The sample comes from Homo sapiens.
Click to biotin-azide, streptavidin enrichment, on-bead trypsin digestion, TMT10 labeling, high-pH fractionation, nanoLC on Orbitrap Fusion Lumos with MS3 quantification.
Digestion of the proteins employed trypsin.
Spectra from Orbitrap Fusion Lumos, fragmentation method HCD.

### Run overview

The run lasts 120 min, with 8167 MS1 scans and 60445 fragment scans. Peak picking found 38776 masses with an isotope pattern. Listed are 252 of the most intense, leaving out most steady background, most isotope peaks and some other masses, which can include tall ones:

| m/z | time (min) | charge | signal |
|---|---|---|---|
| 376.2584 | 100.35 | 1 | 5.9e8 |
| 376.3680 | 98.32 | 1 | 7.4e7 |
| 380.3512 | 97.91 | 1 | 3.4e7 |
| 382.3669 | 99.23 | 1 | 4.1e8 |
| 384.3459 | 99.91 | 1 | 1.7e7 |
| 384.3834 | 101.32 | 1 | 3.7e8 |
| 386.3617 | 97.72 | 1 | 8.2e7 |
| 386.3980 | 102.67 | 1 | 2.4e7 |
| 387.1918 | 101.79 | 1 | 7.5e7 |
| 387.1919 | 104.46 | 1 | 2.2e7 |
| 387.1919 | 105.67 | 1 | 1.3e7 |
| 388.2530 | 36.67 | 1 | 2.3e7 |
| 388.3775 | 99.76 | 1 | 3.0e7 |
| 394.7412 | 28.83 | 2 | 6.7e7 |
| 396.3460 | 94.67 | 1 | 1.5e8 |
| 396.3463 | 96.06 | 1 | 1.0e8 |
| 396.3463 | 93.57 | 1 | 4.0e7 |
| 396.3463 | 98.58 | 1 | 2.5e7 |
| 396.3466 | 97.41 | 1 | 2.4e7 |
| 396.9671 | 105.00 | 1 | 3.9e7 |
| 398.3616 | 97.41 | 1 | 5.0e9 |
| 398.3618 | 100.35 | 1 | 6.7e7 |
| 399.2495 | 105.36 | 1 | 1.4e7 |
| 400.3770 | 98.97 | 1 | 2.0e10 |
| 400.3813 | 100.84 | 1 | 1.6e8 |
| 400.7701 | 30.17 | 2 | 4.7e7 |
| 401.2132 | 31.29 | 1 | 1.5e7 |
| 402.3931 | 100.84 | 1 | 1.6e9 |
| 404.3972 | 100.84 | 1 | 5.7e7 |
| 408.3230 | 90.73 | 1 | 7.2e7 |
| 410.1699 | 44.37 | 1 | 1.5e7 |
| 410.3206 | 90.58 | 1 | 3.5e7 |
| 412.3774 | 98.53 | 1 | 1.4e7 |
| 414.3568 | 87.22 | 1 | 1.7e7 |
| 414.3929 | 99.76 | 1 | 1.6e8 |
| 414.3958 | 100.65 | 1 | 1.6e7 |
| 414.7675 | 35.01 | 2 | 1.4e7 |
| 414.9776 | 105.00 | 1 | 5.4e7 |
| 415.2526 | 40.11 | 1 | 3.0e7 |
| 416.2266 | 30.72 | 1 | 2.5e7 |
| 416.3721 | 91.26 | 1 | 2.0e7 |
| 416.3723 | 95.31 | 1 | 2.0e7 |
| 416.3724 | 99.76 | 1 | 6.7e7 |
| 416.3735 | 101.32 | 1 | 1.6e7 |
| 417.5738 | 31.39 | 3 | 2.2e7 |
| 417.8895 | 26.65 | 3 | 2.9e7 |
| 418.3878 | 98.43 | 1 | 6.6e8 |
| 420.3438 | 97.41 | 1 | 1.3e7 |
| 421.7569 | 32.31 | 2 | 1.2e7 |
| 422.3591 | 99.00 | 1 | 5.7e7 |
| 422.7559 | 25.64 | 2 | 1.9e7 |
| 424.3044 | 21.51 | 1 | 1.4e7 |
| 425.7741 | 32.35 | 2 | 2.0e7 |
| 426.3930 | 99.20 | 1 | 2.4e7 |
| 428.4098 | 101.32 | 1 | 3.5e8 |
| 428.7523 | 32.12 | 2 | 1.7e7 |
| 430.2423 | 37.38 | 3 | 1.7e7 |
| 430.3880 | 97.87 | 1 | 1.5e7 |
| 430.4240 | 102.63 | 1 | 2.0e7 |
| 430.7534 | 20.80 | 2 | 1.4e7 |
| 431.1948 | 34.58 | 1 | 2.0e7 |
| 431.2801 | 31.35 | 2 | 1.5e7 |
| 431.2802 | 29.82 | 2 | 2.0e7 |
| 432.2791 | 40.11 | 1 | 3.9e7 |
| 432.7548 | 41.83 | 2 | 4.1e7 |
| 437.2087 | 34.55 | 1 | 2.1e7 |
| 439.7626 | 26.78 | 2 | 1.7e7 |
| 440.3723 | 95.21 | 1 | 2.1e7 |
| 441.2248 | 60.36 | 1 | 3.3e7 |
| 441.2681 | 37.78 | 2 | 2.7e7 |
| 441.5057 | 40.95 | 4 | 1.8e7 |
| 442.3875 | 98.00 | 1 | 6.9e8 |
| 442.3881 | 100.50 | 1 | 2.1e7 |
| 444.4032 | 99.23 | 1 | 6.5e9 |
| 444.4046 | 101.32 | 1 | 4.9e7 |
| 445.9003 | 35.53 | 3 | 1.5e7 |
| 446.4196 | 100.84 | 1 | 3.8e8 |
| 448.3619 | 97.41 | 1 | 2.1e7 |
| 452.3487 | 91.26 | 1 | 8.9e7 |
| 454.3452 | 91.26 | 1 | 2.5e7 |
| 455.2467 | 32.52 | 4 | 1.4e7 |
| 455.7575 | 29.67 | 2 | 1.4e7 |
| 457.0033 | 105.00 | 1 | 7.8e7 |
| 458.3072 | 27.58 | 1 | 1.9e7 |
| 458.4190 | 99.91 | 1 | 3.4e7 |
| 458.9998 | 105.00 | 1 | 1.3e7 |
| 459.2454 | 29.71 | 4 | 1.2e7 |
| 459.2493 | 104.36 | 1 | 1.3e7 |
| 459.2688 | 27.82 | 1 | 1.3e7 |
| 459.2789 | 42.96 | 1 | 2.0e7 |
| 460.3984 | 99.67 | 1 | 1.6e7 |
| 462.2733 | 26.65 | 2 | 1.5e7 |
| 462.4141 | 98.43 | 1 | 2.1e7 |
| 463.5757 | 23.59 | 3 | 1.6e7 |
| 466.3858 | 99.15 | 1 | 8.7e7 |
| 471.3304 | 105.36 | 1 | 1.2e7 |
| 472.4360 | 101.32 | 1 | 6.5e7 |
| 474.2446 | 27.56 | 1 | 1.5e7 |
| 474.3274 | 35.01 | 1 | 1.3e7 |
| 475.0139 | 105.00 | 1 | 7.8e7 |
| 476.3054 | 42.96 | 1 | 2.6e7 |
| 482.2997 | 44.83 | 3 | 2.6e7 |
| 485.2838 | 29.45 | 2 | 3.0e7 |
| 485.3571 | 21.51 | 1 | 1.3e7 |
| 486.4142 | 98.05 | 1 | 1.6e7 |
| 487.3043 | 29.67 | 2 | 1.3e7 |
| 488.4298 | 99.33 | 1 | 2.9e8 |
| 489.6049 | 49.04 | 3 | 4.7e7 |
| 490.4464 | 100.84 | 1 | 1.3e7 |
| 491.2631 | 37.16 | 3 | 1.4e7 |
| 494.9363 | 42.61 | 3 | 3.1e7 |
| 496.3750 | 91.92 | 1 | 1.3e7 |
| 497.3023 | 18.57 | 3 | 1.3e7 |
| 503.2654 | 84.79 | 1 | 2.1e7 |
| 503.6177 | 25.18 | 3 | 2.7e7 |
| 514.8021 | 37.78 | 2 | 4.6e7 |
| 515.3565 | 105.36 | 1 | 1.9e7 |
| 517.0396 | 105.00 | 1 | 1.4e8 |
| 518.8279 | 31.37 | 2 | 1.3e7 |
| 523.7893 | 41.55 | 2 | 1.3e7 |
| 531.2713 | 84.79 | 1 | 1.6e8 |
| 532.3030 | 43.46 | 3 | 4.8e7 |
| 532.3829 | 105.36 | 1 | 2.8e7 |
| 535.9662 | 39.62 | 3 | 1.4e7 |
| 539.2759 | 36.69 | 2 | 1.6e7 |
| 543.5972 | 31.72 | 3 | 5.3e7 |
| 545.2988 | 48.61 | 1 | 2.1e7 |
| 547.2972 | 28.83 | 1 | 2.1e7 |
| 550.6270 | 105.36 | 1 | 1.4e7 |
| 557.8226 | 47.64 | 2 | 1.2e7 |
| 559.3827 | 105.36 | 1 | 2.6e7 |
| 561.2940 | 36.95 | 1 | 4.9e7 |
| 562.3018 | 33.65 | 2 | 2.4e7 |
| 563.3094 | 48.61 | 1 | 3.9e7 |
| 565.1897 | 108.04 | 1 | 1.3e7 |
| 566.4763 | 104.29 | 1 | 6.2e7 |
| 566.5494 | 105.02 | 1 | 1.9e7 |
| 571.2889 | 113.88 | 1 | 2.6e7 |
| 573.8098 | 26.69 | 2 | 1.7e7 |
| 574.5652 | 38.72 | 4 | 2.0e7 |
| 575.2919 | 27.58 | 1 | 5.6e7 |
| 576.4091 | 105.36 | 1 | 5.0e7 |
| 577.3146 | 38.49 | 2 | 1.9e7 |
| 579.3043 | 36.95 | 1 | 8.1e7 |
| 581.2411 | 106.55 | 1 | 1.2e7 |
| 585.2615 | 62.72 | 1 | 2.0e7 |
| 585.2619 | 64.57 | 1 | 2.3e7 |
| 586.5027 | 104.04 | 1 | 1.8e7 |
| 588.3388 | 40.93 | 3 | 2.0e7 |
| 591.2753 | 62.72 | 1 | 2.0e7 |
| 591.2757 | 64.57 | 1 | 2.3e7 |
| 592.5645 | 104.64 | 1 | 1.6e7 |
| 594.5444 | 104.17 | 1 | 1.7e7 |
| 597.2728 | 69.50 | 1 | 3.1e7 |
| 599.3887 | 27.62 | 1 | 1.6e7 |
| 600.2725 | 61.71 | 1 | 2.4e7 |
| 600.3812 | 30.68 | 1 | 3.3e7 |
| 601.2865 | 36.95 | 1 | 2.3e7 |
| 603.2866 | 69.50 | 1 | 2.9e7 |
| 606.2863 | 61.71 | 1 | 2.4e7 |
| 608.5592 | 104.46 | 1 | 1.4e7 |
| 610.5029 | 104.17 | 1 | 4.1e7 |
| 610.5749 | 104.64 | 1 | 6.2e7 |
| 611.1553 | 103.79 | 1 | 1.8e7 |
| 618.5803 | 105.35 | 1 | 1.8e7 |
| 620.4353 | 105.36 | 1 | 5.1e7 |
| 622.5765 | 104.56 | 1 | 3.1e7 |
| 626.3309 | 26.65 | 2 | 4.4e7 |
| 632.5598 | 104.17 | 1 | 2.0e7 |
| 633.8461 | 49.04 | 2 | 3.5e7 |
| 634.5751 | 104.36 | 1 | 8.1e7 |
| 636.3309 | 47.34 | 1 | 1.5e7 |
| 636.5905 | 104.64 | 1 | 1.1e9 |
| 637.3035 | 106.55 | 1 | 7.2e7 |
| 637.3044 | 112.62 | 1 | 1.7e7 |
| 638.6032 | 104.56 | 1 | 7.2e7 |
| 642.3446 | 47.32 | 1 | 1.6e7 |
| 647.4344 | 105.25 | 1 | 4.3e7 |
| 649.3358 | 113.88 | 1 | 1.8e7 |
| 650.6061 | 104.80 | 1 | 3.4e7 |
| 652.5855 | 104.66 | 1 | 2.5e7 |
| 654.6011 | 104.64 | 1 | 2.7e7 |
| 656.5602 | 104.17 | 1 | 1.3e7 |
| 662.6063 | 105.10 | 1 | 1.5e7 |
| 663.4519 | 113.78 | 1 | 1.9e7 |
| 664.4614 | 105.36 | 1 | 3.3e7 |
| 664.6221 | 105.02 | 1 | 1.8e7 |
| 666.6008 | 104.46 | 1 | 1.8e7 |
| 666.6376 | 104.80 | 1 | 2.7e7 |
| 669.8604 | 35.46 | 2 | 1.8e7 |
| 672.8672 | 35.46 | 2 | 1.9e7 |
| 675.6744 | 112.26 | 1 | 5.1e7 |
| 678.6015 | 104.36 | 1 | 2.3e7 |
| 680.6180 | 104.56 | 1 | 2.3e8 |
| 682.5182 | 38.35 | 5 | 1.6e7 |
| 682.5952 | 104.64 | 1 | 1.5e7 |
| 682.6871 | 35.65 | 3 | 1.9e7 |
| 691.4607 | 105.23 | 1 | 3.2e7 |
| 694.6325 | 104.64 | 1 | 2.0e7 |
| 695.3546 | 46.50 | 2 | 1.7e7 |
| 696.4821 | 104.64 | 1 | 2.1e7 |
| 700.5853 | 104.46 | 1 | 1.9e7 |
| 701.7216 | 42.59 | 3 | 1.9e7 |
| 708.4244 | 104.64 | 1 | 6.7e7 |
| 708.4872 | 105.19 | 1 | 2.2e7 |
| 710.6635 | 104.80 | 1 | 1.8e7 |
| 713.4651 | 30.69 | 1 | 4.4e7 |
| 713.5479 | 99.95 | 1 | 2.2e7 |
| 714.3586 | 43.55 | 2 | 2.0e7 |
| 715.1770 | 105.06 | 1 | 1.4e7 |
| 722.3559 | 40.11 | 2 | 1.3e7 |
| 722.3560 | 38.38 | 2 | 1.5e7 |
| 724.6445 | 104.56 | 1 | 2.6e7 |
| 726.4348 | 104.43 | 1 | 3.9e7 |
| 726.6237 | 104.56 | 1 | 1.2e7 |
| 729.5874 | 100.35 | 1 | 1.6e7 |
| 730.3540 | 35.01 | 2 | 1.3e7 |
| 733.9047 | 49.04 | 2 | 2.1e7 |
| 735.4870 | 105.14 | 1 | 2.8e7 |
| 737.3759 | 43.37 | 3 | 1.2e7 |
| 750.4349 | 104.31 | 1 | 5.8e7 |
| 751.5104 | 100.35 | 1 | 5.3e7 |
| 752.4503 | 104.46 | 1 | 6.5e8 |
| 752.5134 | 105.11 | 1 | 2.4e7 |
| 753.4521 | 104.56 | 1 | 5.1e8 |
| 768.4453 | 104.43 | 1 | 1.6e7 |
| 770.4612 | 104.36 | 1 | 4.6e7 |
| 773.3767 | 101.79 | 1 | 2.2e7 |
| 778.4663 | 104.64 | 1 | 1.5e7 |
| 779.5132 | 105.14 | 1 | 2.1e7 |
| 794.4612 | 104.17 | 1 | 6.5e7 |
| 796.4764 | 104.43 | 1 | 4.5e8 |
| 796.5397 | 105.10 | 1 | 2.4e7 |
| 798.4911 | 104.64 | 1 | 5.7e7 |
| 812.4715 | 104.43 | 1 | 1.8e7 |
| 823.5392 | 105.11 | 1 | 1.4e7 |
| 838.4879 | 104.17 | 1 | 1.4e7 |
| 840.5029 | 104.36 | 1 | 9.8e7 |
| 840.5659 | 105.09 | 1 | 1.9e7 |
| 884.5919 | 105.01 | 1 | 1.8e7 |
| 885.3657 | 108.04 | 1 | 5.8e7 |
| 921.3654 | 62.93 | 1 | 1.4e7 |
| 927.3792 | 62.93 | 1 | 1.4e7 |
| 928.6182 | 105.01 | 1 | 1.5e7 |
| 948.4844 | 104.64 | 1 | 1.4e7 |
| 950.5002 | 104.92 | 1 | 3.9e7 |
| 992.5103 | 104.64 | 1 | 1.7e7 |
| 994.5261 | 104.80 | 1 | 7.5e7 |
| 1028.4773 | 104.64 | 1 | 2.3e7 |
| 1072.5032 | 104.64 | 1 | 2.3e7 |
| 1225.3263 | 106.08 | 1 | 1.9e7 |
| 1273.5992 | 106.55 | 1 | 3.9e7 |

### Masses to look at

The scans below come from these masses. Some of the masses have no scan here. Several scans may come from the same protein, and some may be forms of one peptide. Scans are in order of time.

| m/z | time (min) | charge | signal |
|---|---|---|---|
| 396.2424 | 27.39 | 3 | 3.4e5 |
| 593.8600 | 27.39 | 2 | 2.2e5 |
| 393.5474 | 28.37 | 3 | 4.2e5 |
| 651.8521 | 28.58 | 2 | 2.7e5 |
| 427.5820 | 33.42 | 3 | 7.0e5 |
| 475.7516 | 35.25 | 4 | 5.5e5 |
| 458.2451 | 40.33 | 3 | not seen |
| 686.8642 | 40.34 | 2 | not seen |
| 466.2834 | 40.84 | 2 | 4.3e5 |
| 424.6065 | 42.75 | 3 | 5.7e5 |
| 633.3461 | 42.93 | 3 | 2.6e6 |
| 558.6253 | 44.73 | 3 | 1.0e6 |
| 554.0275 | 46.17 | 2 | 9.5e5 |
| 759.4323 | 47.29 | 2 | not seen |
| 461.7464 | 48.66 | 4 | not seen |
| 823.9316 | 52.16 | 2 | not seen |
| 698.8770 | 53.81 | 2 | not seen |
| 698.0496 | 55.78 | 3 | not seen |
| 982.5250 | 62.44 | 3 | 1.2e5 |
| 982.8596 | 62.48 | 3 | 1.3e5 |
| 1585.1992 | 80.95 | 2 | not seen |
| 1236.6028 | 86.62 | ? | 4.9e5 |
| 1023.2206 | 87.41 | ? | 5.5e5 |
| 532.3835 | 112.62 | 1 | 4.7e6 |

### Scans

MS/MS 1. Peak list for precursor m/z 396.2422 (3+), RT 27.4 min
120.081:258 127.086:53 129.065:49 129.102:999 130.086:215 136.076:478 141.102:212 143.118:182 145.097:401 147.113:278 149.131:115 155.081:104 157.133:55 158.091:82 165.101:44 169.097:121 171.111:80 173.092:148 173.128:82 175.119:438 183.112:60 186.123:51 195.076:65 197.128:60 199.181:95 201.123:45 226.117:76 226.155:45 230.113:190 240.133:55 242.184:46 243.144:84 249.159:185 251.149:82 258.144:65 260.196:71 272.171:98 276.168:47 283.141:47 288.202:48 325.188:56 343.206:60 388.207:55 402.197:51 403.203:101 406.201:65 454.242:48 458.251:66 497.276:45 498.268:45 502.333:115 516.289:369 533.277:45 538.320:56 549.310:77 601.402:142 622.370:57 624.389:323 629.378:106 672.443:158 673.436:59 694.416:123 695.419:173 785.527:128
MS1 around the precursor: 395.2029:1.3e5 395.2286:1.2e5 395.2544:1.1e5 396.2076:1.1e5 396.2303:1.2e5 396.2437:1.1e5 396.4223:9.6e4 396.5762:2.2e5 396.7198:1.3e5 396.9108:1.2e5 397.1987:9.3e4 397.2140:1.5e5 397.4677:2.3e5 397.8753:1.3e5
Peak assignments: 147.113 = y1, 260.196 = y2, 502.333 = y4, 601.402 = y5, 672.443 = y6, 785.527 = y7, 173.092 = b2, 402.197 = b4, 129.102 = y1-H2O, 130.086 = y1-NH3, 242.184 = y2-H2O, 155.081 = b2-H2O, 497.276 = b5-H2O, 145.097 = a2
Leading candidate: TATQLAVNKIK [very strong]
Source protein: T-complex protein 1 subunit eta (CCT7, Q99832)

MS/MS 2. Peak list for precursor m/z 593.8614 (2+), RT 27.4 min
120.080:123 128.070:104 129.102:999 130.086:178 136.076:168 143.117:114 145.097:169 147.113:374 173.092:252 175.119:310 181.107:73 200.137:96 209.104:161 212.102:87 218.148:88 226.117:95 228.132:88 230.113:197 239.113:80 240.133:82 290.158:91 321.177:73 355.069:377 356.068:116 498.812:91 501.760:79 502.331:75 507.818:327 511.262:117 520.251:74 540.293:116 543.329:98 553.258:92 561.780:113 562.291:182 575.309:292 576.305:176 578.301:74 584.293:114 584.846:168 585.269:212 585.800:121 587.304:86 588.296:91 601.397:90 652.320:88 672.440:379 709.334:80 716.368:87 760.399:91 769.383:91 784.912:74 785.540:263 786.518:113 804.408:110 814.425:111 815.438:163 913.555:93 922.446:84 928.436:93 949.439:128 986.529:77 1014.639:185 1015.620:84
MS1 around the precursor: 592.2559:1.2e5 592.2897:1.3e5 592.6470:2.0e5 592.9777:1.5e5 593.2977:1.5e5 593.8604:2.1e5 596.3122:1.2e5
Same neutral mass as scan 1, at another charge and at about the same time. Recurring here: scan 1's b2, y1, y4, y5, y6 and y7.
Peak assignments: 147.113 = y1, 502.331 = y4, 601.397 = y5, 672.440 = y6, 785.540 = y7, 1014.639 = y9, 507.818 = y9++, 543.329 = y10++, 173.092 = b2, 129.102 = y1-H2O, 130.086 = y1-NH3, 498.812 = y9-H2O++, 145.097 = a2, 584.846 = parent-H2O++
Leading candidate: TATQLAVNKIK [very strong]
Source protein: T-complex protein 1 subunit eta (CCT7, Q99832)

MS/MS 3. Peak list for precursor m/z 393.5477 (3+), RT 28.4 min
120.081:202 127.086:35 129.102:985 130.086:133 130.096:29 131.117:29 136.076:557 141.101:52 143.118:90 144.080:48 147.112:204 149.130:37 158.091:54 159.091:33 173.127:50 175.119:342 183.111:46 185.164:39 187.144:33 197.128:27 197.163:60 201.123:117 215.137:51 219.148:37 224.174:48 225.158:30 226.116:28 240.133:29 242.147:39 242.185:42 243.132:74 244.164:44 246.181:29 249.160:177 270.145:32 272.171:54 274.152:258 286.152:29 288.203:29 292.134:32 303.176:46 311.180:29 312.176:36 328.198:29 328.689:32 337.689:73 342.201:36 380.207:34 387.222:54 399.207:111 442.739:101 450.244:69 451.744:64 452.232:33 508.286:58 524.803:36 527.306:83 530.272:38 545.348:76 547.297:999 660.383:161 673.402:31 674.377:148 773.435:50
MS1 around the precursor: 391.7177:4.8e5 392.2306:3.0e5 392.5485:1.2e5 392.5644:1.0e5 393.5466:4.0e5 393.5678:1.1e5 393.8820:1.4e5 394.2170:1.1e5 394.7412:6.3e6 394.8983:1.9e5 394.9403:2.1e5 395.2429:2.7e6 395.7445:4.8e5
Peak assignments: 175.119 = y1, 312.176 = y2, 399.207 = y3, 527.306 = y4, 674.377 = y5, 337.689 = y5++, 773.435 = y6, 387.222 = y6++, 451.744 = y7++, 508.286 = y8++, 158.091 = y1-NH3, 328.689 = y5-H2O++, 442.739 = y7-H2O++, 249.160 = a2, 342.201 = int(IEV), 120.081 = imm. F, 136.076 = imm. Y
Leading candidate: YIEVFKSHR [very strong]
Source protein: Heterogeneous nuclear ribonucleoprotein F (HNRNPF, P52597)

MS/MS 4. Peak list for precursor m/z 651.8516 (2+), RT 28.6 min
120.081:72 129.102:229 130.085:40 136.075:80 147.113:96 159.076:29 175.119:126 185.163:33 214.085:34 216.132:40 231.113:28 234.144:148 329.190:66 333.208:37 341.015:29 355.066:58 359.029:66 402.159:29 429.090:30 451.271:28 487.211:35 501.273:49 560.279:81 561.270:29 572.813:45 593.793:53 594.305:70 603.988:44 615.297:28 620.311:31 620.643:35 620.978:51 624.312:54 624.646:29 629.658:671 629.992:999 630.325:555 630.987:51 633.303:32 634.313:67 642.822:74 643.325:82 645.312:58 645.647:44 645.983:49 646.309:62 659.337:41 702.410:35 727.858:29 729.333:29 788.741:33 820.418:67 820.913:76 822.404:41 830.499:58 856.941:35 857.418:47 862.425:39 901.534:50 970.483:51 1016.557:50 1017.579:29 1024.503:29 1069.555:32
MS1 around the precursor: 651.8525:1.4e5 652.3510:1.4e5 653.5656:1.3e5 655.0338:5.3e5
Peak assignments: 147.113 = y1, 234.144 = y2, 333.208 = y3, 702.410 = y7, 830.499 = y8, 901.534 = y9, 451.271 = y9++, 1016.557 = y10, 572.813 = y11++, 159.076 = b2, 402.159 = b4, 729.333 = b7, 857.418 = b9, 970.483 = b10, 1069.555 = b11, 129.102 = y1-H2O, 130.085 = y1-NH3, 216.132 = y2-H2O, 643.325 = parent-NH3++
Leading candidate: SAQDAKQAGLVSK [strong]
Source protein: Enoyl-CoA hydratase, mitochondrial (ECHS1, P30084)

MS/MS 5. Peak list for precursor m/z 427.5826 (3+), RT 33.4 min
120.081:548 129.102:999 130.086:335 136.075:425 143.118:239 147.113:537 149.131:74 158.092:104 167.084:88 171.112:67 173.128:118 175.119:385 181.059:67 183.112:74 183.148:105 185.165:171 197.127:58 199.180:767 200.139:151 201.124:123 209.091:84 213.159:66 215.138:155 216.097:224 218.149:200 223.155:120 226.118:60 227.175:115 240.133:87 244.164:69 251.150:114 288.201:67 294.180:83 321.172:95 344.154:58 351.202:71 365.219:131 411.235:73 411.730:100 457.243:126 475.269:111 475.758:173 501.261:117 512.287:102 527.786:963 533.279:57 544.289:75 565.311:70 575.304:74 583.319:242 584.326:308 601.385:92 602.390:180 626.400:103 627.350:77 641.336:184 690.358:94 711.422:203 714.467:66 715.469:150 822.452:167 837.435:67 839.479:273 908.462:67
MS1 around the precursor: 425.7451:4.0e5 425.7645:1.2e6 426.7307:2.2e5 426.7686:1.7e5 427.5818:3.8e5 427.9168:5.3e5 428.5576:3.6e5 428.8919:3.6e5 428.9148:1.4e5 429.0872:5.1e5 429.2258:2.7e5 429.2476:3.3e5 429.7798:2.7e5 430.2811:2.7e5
Peak assignments: 147.113 = y1, 218.149 = y2, 365.219 = y3, 183.112 = y3++, 512.287 = y4, 583.319 = y5, 711.422 = y6, 839.479 = y7, 527.786 = y9++, 584.326 = y10++, 227.175 = b2, 129.102 = y1-H2O, 130.086 = y1-NH3, 200.139 = y2-H2O, 201.124 = y2-NH3, 822.452 = y7-NH3, 411.730 = y7-NH3++, 475.758 = y8-NH3++, 199.180 = a2, 216.097 = int(SQ), 344.154 = int(SQQ), 457.243 = int(ISQQ), 475.269 = int(QKAF), 120.081 = imm. F
Leading candidate: LISQQKAFFAK [very strong]
Source protein: T-complex protein 1 subunit eta (CCT7, Q99832)

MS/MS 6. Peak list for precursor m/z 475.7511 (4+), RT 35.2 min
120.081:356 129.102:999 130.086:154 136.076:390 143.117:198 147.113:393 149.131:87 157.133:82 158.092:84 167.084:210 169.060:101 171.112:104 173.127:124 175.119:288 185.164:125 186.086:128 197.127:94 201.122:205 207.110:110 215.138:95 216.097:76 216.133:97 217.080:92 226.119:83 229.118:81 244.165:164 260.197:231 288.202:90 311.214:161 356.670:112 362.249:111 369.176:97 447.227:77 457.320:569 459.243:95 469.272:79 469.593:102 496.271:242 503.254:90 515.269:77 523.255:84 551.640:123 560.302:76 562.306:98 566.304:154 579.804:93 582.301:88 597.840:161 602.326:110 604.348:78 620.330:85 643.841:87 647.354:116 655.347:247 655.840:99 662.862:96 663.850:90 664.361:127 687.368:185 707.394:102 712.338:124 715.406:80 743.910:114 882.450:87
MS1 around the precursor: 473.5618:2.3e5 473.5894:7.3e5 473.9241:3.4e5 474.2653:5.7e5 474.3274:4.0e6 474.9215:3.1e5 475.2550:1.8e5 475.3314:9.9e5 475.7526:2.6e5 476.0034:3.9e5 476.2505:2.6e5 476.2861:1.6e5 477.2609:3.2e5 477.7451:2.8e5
Peak assignments: 147.113 = y1, 447.227 = y4, 712.338 = y6, 356.670 = y6++, 882.450 = y8, 523.255 = y9++, 579.804 = y10++, 643.841 = y11++, 687.368 = y12++, 743.910 = y13++, 496.271 = y13+++, 186.086 = b2, 129.102 = y1-H2O, 130.086 = y1-NH3, 169.060 = b2-NH3, 158.092 = a2, 136.076 = imm. Y
Leading candidate: ANEVISKLYAVHQEGNK [very strong]
Source protein: T-complex protein 1 subunit theta (CCT8, P50990)

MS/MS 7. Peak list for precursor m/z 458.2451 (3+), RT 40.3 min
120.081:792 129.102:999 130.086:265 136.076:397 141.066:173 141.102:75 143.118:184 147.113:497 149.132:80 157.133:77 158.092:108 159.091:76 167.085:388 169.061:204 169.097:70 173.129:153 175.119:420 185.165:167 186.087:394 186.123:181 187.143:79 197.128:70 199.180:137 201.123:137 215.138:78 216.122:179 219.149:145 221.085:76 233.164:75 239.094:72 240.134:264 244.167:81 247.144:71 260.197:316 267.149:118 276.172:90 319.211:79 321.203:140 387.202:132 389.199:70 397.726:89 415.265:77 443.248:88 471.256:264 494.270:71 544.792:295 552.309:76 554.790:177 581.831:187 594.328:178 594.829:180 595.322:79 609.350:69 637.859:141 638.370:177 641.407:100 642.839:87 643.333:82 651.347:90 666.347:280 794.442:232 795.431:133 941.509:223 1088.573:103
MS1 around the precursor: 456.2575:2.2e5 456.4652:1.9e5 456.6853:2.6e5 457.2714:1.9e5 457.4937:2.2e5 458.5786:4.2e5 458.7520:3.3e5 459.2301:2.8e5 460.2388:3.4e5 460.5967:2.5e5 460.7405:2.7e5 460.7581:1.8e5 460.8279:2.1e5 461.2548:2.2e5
Peak assignments: 147.113 = y1, 260.197 = y2, 552.309 = y4, 666.347 = y5, 794.442 = y6, 397.726 = y6++, 941.509 = y7, 471.256 = y7++, 1088.573 = y8, 544.792 = y8++, 594.328 = y9++, 651.347 = y10++, 186.087 = b2, 129.102 = y1-H2O, 130.086 = y1-NH3, 642.839 = y10-NH3++, 169.061 = b2-NH3, 267.149 = b3-H2O, 158.092 = a2, 219.149 = int(VF-CO), 247.144 = int(VF), 276.172 = int(FK), 120.081 = imm. F, 136.076 = imm. Y, 594.829 = y9++ M+1
Leading candidate: ANVFFKNYEIK [very strong]
Source protein: Actin-related protein 2/3 complex subunit 3 (ARPC3, O15145)

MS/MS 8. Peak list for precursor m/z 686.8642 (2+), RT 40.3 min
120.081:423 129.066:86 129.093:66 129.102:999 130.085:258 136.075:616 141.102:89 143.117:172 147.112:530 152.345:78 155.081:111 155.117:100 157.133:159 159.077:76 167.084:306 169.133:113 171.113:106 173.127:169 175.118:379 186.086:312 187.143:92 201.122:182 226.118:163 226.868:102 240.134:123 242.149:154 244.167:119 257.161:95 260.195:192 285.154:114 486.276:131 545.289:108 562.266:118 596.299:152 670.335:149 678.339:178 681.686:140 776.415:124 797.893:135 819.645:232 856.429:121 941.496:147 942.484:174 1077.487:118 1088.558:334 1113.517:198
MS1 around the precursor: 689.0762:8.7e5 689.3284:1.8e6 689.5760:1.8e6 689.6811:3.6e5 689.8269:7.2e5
The same neutral mass as scan 7, in a different charge state and at about the same time. Shared peaks include that scan's b2, y1, y2, y7 and y8.
Peak assignments: 147.112 = y1, 260.195 = y2, 941.496 = y7, 1088.558 = y8, 186.086 = b2, 285.154 = b3, 1113.517 = b9, 129.102 = y1-H2O, 130.085 = y1-NH3, 776.415 = y6-H2O, 562.266 = b5-NH3, 257.161 = a3, 678.339 = parent-NH3++, 120.081 = imm. F, 136.075 = imm. Y
Leading candidate: ANVFFKNYEIK [very strong]
Source protein: Actin-related protein 2/3 complex subunit 3 (ARPC3, O15145)

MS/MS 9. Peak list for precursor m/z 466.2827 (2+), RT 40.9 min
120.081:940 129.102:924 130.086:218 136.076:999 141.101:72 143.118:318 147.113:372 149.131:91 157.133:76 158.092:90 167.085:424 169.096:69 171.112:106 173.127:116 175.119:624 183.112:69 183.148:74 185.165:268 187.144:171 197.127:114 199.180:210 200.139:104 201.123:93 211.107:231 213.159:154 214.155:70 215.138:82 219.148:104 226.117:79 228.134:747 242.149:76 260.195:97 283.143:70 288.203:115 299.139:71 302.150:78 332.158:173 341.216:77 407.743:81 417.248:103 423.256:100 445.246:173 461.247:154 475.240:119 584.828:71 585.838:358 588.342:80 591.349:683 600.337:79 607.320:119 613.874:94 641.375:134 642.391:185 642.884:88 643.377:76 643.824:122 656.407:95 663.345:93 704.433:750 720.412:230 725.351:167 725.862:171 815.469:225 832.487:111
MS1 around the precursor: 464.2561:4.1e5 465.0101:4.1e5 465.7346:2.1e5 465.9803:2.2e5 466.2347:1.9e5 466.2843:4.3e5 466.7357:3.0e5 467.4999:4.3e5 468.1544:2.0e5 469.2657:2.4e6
Peak assignments: 147.113 = y1, 260.195 = y2, 423.256 = y3, 591.349 = y5, 704.433 = y6, 832.487 = y7, 228.134 = b2, 341.216 = b3, 129.102 = y1-H2O, 130.086 = y1-NH3, 815.469 = y7-NH3, 211.107 = b2-NH3, 200.139 = a2, 332.158 = int(PAY), 445.246 = int(LPAY), 136.076 = imm. Y
Leading candidate: VQLPAYLK [very strong]
Source protein: CDGSH iron-sulfur domain-containing protein 2 (CISD2, Q8N5K1)

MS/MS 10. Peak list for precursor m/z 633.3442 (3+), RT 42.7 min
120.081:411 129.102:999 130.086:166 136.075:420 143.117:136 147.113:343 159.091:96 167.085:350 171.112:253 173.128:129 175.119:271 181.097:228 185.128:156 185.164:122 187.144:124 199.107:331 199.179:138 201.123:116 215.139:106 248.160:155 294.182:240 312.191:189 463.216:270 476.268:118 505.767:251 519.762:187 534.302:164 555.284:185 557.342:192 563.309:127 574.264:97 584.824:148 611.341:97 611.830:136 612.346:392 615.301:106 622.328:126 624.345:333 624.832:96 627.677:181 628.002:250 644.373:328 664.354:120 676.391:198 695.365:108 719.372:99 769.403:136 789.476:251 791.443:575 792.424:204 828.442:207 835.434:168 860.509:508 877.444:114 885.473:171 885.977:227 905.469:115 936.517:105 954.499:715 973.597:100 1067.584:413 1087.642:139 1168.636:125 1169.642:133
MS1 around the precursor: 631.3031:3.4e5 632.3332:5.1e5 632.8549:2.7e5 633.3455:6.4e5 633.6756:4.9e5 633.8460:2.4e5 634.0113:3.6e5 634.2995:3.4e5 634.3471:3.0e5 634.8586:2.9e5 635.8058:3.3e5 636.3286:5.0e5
Peak assignments: 147.113 = y1, 248.160 = y2, 476.268 = y4, 563.309 = y5, 676.391 = y6, 789.476 = y7, 860.509 = y8, 973.597 = y9, 1087.642 = y10, 828.442 = y16++, 885.473 = y17++, 664.354 = b7, 463.216 = b9++, 519.762 = b10++, 555.284 = b11++, 611.830 = b12++, 769.403 = b15++, 129.102 = y1-H2O, 130.086 = y1-NH3, 627.677 = parent-NH3+++, 885.977 = y17++ M+1
Leading candidate: KNGGLGHM[Oxidation]NIALLSDLTK [very strong]
Source protein: Thioredoxin-dependent peroxide reductase, mitochondrial (PRDX3, P30048)

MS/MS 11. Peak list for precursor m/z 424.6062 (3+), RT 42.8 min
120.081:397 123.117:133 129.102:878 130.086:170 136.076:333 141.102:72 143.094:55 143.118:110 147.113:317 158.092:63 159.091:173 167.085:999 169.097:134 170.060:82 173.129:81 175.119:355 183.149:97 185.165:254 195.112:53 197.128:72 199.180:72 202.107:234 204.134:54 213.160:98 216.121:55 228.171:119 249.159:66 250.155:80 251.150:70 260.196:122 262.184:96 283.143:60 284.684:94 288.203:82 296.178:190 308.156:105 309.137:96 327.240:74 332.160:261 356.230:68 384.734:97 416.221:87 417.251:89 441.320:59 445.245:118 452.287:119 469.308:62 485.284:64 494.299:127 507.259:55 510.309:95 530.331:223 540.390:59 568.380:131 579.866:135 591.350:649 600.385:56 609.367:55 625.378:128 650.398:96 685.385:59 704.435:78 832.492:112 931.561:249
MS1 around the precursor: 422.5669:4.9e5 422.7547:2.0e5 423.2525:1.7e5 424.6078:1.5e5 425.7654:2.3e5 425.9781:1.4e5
Compared with scan 9, this peptide measures about 340.25 Da heavier. Shared peaks include scan 9's y1, y2, y5, y6 and y7. Shifted by that mass: that scan's b2 to 568.380 (b5 here).
Peak assignments: 147.113 = y1, 260.196 = y2, 494.299 = y4, 591.350 = y5, 296.178 = y5++, 704.435 = y6, 832.492 = y7, 931.561 = y8, 530.331 = y9++, 579.866 = y10++, 213.160 = b2, 568.380 = b5, 129.102 = y1-H2O, 130.086 = y1-NH3, 185.165 = a2, 540.390 = a5, 327.240 = int(VKV), 332.160 = int(PAY), 356.230 = int(KVQ), 445.245 = int(LPAY), 136.076 = imm. Y
Leading candidate: IVKVQLPAYLK [very strong]
Source protein: CDGSH iron-sulfur domain-containing protein 2 (CISD2, Q8N5K1)

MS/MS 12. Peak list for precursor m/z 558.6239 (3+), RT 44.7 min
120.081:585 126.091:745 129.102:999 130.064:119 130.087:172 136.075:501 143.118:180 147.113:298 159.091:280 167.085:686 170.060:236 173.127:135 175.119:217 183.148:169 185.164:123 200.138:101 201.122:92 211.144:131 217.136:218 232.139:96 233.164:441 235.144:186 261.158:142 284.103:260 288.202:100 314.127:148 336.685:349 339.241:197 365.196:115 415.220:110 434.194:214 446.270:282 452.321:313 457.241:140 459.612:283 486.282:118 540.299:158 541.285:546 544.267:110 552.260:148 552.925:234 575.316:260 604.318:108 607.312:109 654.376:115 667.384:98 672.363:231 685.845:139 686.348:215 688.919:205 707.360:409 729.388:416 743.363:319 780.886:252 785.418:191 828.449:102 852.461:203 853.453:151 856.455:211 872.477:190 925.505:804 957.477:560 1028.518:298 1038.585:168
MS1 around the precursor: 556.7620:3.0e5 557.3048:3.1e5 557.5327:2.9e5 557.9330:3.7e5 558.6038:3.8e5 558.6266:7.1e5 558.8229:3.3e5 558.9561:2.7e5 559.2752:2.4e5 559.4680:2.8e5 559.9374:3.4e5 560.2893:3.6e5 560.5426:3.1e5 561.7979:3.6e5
Peak assignments: 175.119 = y1, 957.477 = y7, 1028.518 = y8, 707.360 = y12++, 780.886 = y13++, 261.158 = b2, 233.164 = a2, 120.081 = imm. F, 159.091 = imm. W
Leading candidate: IFDAAKAPIQWEER [strong]
Source protein: Isocitrate dehydrogenase [NAD] subunit alpha, mitochondrial (IDH3A, P50213)
Likely interfering peptide: GQKVLDSGAPIKIPVGPETLGR [z=4] - 232.139 = y2, 446.270 = y4, 575.316 = y5, 672.363 = y6, 729.388 = y7, 785.418 = b8, 856.455 = b9, 925.505 = y9

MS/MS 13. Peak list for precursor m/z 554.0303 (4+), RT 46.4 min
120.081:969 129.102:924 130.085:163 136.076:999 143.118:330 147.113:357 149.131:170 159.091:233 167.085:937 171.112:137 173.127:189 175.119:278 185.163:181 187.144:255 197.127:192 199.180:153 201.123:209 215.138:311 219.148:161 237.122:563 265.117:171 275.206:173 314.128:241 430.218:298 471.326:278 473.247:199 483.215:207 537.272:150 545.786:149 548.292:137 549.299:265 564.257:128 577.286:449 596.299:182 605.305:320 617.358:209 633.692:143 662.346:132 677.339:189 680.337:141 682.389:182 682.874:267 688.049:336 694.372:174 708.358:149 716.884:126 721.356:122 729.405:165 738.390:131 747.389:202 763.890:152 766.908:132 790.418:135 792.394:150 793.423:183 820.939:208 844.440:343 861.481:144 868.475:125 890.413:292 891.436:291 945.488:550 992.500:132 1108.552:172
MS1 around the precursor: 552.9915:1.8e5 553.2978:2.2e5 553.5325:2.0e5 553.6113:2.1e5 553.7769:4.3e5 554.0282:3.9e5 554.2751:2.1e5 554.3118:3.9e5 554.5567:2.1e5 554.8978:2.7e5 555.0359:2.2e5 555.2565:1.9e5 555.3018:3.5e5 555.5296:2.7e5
Peak assignments: 147.113 = y1, 275.206 = y2, 617.358 = y11++, 682.874 = y12++, 747.389 = y13++, 820.939 = y14++, 129.102 = y1-H2O, 130.085 = y1-NH3, 738.390 = y13-H2O++, 483.215 = b5-H2O, 120.081 = imm. F
Leading candidate: ESVNAAFEMTLTEGSKLEKK at M+1 [weak]; else ESVN[Deamidated]AAFEMTLTEGSKLEKK [very weak]
Source protein: Enoyl-CoA hydratase, mitochondrial (ECHS1, P30084), if the peptide is right

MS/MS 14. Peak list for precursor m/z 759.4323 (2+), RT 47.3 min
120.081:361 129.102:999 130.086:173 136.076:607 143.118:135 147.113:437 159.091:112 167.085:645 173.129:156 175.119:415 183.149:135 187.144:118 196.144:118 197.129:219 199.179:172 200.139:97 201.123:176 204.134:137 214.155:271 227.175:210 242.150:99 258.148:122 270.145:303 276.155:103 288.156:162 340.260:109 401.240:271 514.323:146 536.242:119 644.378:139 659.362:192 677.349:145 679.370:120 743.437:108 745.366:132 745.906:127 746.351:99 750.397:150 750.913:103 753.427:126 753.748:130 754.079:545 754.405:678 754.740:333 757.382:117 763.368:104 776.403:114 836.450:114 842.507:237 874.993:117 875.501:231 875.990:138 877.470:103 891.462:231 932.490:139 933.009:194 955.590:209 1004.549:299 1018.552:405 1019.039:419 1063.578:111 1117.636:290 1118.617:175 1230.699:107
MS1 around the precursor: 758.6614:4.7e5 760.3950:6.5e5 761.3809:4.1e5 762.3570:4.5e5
Peak assignments: 147.113 = y1, 276.155 = y2, 536.242 = y4, 763.368 = y6, 891.462 = y7, 1004.549 = y8, 1117.636 = y9, 1230.699 = y10, 288.156 = b3, 401.240 = b4, 514.323 = b5, 129.102 = y1-H2O, 130.086 = y1-NH3, 258.148 = y2-H2O, 745.366 = y6-H2O, 746.351 = y6-NH3, 270.145 = b3-H2O, 750.913 = parent-NH3++, 340.260 = int(LII)
Leading candidate: SSLIILKQVMEEK [very strong]
Source protein: Proteasome subunit alpha type-5 (PSMA5, P28066)

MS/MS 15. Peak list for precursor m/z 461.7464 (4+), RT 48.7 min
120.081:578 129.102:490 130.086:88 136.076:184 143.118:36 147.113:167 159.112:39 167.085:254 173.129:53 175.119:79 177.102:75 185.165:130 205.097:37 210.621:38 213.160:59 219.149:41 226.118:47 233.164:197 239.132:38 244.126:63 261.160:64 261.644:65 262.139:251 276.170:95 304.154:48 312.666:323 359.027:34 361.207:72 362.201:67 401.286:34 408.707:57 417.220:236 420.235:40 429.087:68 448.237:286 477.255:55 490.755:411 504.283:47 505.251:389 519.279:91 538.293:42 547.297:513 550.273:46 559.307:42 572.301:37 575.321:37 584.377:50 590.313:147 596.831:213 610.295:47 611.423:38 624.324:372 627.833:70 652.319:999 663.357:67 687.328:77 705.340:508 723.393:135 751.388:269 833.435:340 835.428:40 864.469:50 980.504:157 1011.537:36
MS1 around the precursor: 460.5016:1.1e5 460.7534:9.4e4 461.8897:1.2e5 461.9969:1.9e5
Peak assignments: 147.113 = y1, 262.139 = y2, 361.207 = y3, 519.279 = y5, 590.313 = y6, 705.340 = y7, 833.435 = y8, 417.220 = y8++, 980.504 = y9, 490.755 = y9++, 547.297 = y10++, 596.831 = y11++, 505.251 = b5, 652.319 = b6, 751.388 = b7, 864.469 = b8, 1011.537 = b9, 627.833 = b11++, 663.357 = b12++, 129.102 = y1-H2O, 130.086 = y1-NH3, 244.126 = y2-H2O, 572.301 = y6-H2O, 687.328 = y7-H2O, 408.707 = y8-NH3++, 538.293 = y10-H2O++, 477.255 = a5, 624.324 = a6, 723.393 = a7, 177.102 = int(GF-CO), 185.165 = int(VL-CO), 205.097 = int(GF), 213.160 = int(VL), 233.164 = int(LF-CO), 261.160 = int(LF), 276.170 = int(FK), 504.283 = int(LFKD), 120.081 = imm. F
Leading candidate: SRGFGFVLFKDAASVDK [very strong]
Source protein: Heterogeneous nuclear ribonucleoprotein D-like (HNRNPDL, O14979)

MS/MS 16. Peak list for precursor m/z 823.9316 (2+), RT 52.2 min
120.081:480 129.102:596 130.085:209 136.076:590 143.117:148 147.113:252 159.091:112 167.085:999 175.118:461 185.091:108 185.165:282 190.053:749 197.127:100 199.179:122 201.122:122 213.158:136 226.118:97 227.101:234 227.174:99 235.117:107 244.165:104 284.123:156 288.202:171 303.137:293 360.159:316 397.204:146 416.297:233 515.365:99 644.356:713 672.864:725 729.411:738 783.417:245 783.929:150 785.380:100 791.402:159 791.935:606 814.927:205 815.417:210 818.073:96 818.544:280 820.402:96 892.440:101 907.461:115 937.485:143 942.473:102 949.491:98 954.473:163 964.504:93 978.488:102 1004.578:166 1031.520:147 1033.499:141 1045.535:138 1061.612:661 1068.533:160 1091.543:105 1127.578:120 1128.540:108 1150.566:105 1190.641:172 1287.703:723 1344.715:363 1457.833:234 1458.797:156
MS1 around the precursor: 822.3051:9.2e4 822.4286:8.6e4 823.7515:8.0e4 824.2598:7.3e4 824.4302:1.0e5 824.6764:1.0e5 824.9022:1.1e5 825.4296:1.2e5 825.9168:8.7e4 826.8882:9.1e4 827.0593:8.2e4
Peak assignments: 175.118 = y1, 288.202 = y2, 416.297 = y3, 515.365 = y4, 1004.578 = y9, 1061.612 = y10, 1190.641 = y11, 1287.703 = y12, 644.356 = y12++, 1344.715 = y13, 672.864 = y13++, 729.411 = y14++, 190.053 = b1, 303.137 = b2, 360.159 = b3, 791.935 = parent-CH4SO++, 814.927 = parent-H2O++, 815.417 = parent-NH3++, 227.101 = int(PE), 284.123 = int(GPE), 397.204 = int(LGPE), 120.081 = imm. F
Leading candidate: [Acetyl]-M[Oxidation]LGPEGGEGFVVKLR [very strong]
Source protein: Heterogeneous nuclear ribonucleoprotein F (HNRNPF, P52597)

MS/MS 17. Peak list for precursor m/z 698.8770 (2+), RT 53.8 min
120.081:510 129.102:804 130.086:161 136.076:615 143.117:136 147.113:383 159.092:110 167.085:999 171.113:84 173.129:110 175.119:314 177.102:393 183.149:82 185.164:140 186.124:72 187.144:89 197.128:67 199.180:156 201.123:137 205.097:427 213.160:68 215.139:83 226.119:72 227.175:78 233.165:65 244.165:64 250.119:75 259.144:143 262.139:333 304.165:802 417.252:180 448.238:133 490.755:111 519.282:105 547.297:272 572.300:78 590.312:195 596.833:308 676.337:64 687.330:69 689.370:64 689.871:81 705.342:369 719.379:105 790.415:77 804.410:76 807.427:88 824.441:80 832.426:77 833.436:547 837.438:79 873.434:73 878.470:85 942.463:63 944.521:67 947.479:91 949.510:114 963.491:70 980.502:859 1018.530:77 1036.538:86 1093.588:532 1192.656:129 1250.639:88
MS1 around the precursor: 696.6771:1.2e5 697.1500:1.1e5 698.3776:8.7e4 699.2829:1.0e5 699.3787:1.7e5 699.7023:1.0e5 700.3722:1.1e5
Compared with scan 15, the neutral mass is about 447.22 Da lighter. Recurring here: scan 15's y5, y6, y7, y8, y9, y9++, y10++ and y11++. Moved by the same mass: that scan's b6 to 205.097 (b2 here), b7 to 304.165 (b3 here), b8 to 417.252 (b4 here).
Peak assignments: 147.113 = y1, 262.139 = y2, 448.238 = y4, 519.282 = y5, 590.312 = y6, 705.342 = y7, 833.436 = y8, 980.502 = y9, 490.755 = y9++, 1093.588 = y10, 547.297 = y10++, 1192.656 = y11, 596.833 = y11++, 205.097 = b2, 304.165 = b3, 417.252 = b4, 878.470 = b8, 949.510 = b9, 1036.538 = b10, 1250.639 = b12, 129.102 = y1-H2O, 130.086 = y1-NH3, 572.300 = y6-H2O, 687.330 = y7-H2O, 790.415 = b7-NH3, 1018.530 = b10-H2O, 177.102 = a2, 689.871 = parent-H2O++, 185.164 = int(VL-CO), 213.160 = int(VL), 120.081 = imm. F
Leading candidate: GFVLFKDAASVDK [very strong]
Source protein: Heterogeneous nuclear ribonucleoprotein D-like (HNRNPDL, O14979)

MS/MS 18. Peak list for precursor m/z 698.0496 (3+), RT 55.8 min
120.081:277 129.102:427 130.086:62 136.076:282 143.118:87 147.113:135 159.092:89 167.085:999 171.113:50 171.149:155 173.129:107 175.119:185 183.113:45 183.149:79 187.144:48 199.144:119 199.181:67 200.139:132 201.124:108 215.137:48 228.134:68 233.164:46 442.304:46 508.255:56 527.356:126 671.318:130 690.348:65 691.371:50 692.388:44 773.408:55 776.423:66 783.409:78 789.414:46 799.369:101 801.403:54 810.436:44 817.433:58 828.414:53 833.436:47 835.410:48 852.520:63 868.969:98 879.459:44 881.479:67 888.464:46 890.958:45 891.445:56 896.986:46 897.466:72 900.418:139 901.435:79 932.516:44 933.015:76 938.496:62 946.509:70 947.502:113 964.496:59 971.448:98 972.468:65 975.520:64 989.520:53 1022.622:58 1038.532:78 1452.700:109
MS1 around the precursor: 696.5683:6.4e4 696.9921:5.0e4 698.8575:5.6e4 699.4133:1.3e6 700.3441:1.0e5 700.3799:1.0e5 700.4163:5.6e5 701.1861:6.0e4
Peak assignments: 175.119 = y1, 508.255 = y4, 671.318 = y5, 799.369 = y6, 900.418 = y7, 971.448 = y8, 1452.700 = y13, 783.409 = y14++, 890.958 = y16++, 947.502 = y17++, 199.144 = b2, 527.356 = b5, 1022.622 = b10, 938.496 = y17-H2O++, 171.149 = a2, 692.388 = parent-NH3+++, 442.304 = int(LSKL), 120.081 = imm. F, 136.076 = imm. Y
Leading candidate: VVLSKLPIGDVATQYFADR [very strong]
Source protein: T-complex protein 1 subunit eta (CCT7, Q99832)

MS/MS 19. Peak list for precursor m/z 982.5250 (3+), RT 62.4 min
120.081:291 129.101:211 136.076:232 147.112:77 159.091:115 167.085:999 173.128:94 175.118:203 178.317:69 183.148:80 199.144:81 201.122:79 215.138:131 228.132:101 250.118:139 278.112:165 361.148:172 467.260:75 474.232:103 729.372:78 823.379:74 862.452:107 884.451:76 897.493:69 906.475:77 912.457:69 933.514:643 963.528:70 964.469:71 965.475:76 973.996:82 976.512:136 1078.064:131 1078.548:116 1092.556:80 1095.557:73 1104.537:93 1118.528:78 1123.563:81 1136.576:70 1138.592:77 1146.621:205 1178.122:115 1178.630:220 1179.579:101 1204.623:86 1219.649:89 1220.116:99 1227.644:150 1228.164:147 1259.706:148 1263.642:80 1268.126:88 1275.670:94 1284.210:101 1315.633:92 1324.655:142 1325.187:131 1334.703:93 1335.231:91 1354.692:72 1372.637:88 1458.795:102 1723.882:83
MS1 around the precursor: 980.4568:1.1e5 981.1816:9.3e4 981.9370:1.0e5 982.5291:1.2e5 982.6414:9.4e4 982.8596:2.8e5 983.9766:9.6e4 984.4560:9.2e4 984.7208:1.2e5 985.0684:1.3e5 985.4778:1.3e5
Peak assignments: 175.118 = y1, 933.514 = y8, 467.260 = y8++, 1146.621 = y11, 1259.706 = y12, 1458.795 = y14, 862.452 = y16++, 1078.064 = y20++, 1178.122 = y22++, 1227.644 = y23++, 1284.210 = y24++, 1334.703 = y25++, 278.112 = b2, 1275.670 = y24-NH3++, 361.148 = b3-H2O, 474.232 = b4-H2O, 1204.623 = b11-H2O, 250.118 = a2, 976.512 = parent-H2O+++, 173.128 = int(VT-CO), 201.122 = int(VT), 215.138 = int(TL), 228.132 = int(NL), 120.081 = imm. F, 136.076 = imm. Y, 1178.630 = y22++ M+1
Leading candidate: NYTLVTVFGNLHQAQLGGVPGTYQLVR [strong]
Source protein: Nuclear pore complex protein Nup93 (NUP93, Q8N1F7)

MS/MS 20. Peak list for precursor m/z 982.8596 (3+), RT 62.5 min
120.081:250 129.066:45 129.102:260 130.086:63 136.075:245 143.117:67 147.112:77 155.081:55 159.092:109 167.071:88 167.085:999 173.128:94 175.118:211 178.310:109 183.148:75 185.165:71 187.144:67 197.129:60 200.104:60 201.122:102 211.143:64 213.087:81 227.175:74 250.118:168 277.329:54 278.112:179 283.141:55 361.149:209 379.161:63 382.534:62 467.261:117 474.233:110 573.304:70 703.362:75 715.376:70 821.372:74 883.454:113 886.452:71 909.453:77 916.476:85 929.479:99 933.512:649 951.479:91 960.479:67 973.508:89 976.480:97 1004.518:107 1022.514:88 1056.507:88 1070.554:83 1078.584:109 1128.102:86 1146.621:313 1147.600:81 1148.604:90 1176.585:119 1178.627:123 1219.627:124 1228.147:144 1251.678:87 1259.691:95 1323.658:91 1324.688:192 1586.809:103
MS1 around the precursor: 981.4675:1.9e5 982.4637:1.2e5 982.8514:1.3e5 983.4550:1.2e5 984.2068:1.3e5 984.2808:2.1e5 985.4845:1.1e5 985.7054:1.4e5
Peak assignments: 175.118 = y1, 933.512 = y8, 467.261 = y8++, 1146.621 = y11, 1259.691 = y12, 1078.584 = y20++, 1128.102 = y21++, 1178.627 = y22++, 1228.147 = y23++, 278.112 = b2, 379.161 = b3, 929.479 = b17++, 916.476 = y8-NH3, 1219.627 = y23-NH3++, 361.149 = b3-H2O, 474.233 = b4-H2O, 573.304 = b5-H2O, 250.118 = a2, 155.081 = int(PG), 173.128 = int(VT-CO), 197.129 = int(VP), 200.104 = int(QA), 201.122 = int(VT), 120.081 = imm. F, 136.075 = imm. Y
Leading candidate: NYTLVTVFGN[Deamidated]LHQAQLGGVPGTYQLVR [weak]; else NYTLVTVFGNLHQ[Deamidated]AQLGGVPGTYQLVR [very weak]; else NYTLVTVFGNLHQAQ[Deamidated]LGGVPGTYQLVR [very weak]
Source protein: Nuclear pore complex protein Nup93 (NUP93, Q8N1F7)

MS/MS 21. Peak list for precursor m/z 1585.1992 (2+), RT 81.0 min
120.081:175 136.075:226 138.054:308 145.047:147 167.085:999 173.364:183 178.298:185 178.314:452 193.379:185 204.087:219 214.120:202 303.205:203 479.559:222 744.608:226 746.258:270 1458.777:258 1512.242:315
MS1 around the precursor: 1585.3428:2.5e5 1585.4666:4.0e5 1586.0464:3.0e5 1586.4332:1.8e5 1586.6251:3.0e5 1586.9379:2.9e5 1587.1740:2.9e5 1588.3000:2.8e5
Peak assignments: none made
Leading candidate: not identified

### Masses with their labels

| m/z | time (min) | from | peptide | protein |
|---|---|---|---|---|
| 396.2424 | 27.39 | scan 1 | TATQLAVNKIK | CCT7 |
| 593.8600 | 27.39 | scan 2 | TATQLAVNKIK | CCT7 |
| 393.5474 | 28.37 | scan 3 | YIEVFKSHR | HNRNPF |
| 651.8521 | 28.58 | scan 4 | SAQDAKQAGLVSK | ECHS1 |
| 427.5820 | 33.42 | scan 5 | LISQQKAFFAK | CCT7 |
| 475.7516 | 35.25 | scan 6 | ANEVISKLYAVHQEGNK | CCT8 |
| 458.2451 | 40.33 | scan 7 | ANVFFKNYEIK | ARPC3 |
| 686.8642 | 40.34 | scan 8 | ANVFFKNYEIK | ARPC3 |
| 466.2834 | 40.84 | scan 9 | VQLPAYLK | CISD2 |
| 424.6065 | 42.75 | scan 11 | IVKVQLPAYLK | CISD2 |
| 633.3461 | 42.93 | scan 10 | KNGGLGHM[Oxidation]NIALLSDLTK | PRDX3 |
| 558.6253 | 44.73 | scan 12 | IFDAAKAPIQWEER | IDH3A |
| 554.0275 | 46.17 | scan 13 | ESVNAAFEMTLTEGSKLEKK at M+1 (only a guess) | ECHS1, if the peptide is right |
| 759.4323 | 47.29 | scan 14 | SSLIILKQVMEEK | PSMA5 |
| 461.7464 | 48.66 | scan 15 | SRGFGFVLFKDAASVDK | HNRNPDL |
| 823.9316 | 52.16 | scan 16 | [Acetyl]-M[Oxidation]LGPEGGEGFVVKLR | HNRNPF |
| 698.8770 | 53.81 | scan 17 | GFVLFKDAASVDK | HNRNPDL |
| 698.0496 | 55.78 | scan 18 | VVLSKLPIGDVATQYFADR | CCT7 |
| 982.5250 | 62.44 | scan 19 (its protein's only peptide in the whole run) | NYTLVTVFGNLHQAQLGGVPGTYQLVR | NUP93 (rests on one peptide) |
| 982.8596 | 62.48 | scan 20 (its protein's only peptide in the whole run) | NYTLVTVFGN[Deamidated]LHQAQLGGVPGTYQLVR (site uncertain) | NUP93 (rests on one peptide) |
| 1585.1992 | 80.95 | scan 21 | unknown | - |
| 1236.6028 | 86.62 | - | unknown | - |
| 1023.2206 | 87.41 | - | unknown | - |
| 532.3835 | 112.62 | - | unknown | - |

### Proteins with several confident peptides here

- Scans 1, 2, 5 and 18: 3 peptides of T-complex protein 1 subunit eta (CCT7, Q99832). These scans cover residues 127-137, 167-177 and 288-306 of its 543 residues.
- Scans 3 and 16: 2 peptides of Heterogeneous nuclear ribonucleoprotein F (HNRNPF, P52597). These scans cover residues 2-16 and 82-90 of its 415 residues.
- Scans 9 and 11: 2 peptides of CDGSH iron-sulfur domain-containing protein 2 (CISD2, Q8N5K1). These scans cover residues 9-19 of its 135 residues.
- Scans 15 and 17: 2 peptides of Heterogeneous nuclear ribonucleoprotein D-like (HNRNPDL, O14979). These scans cover residues 188-204 of its 420 residues.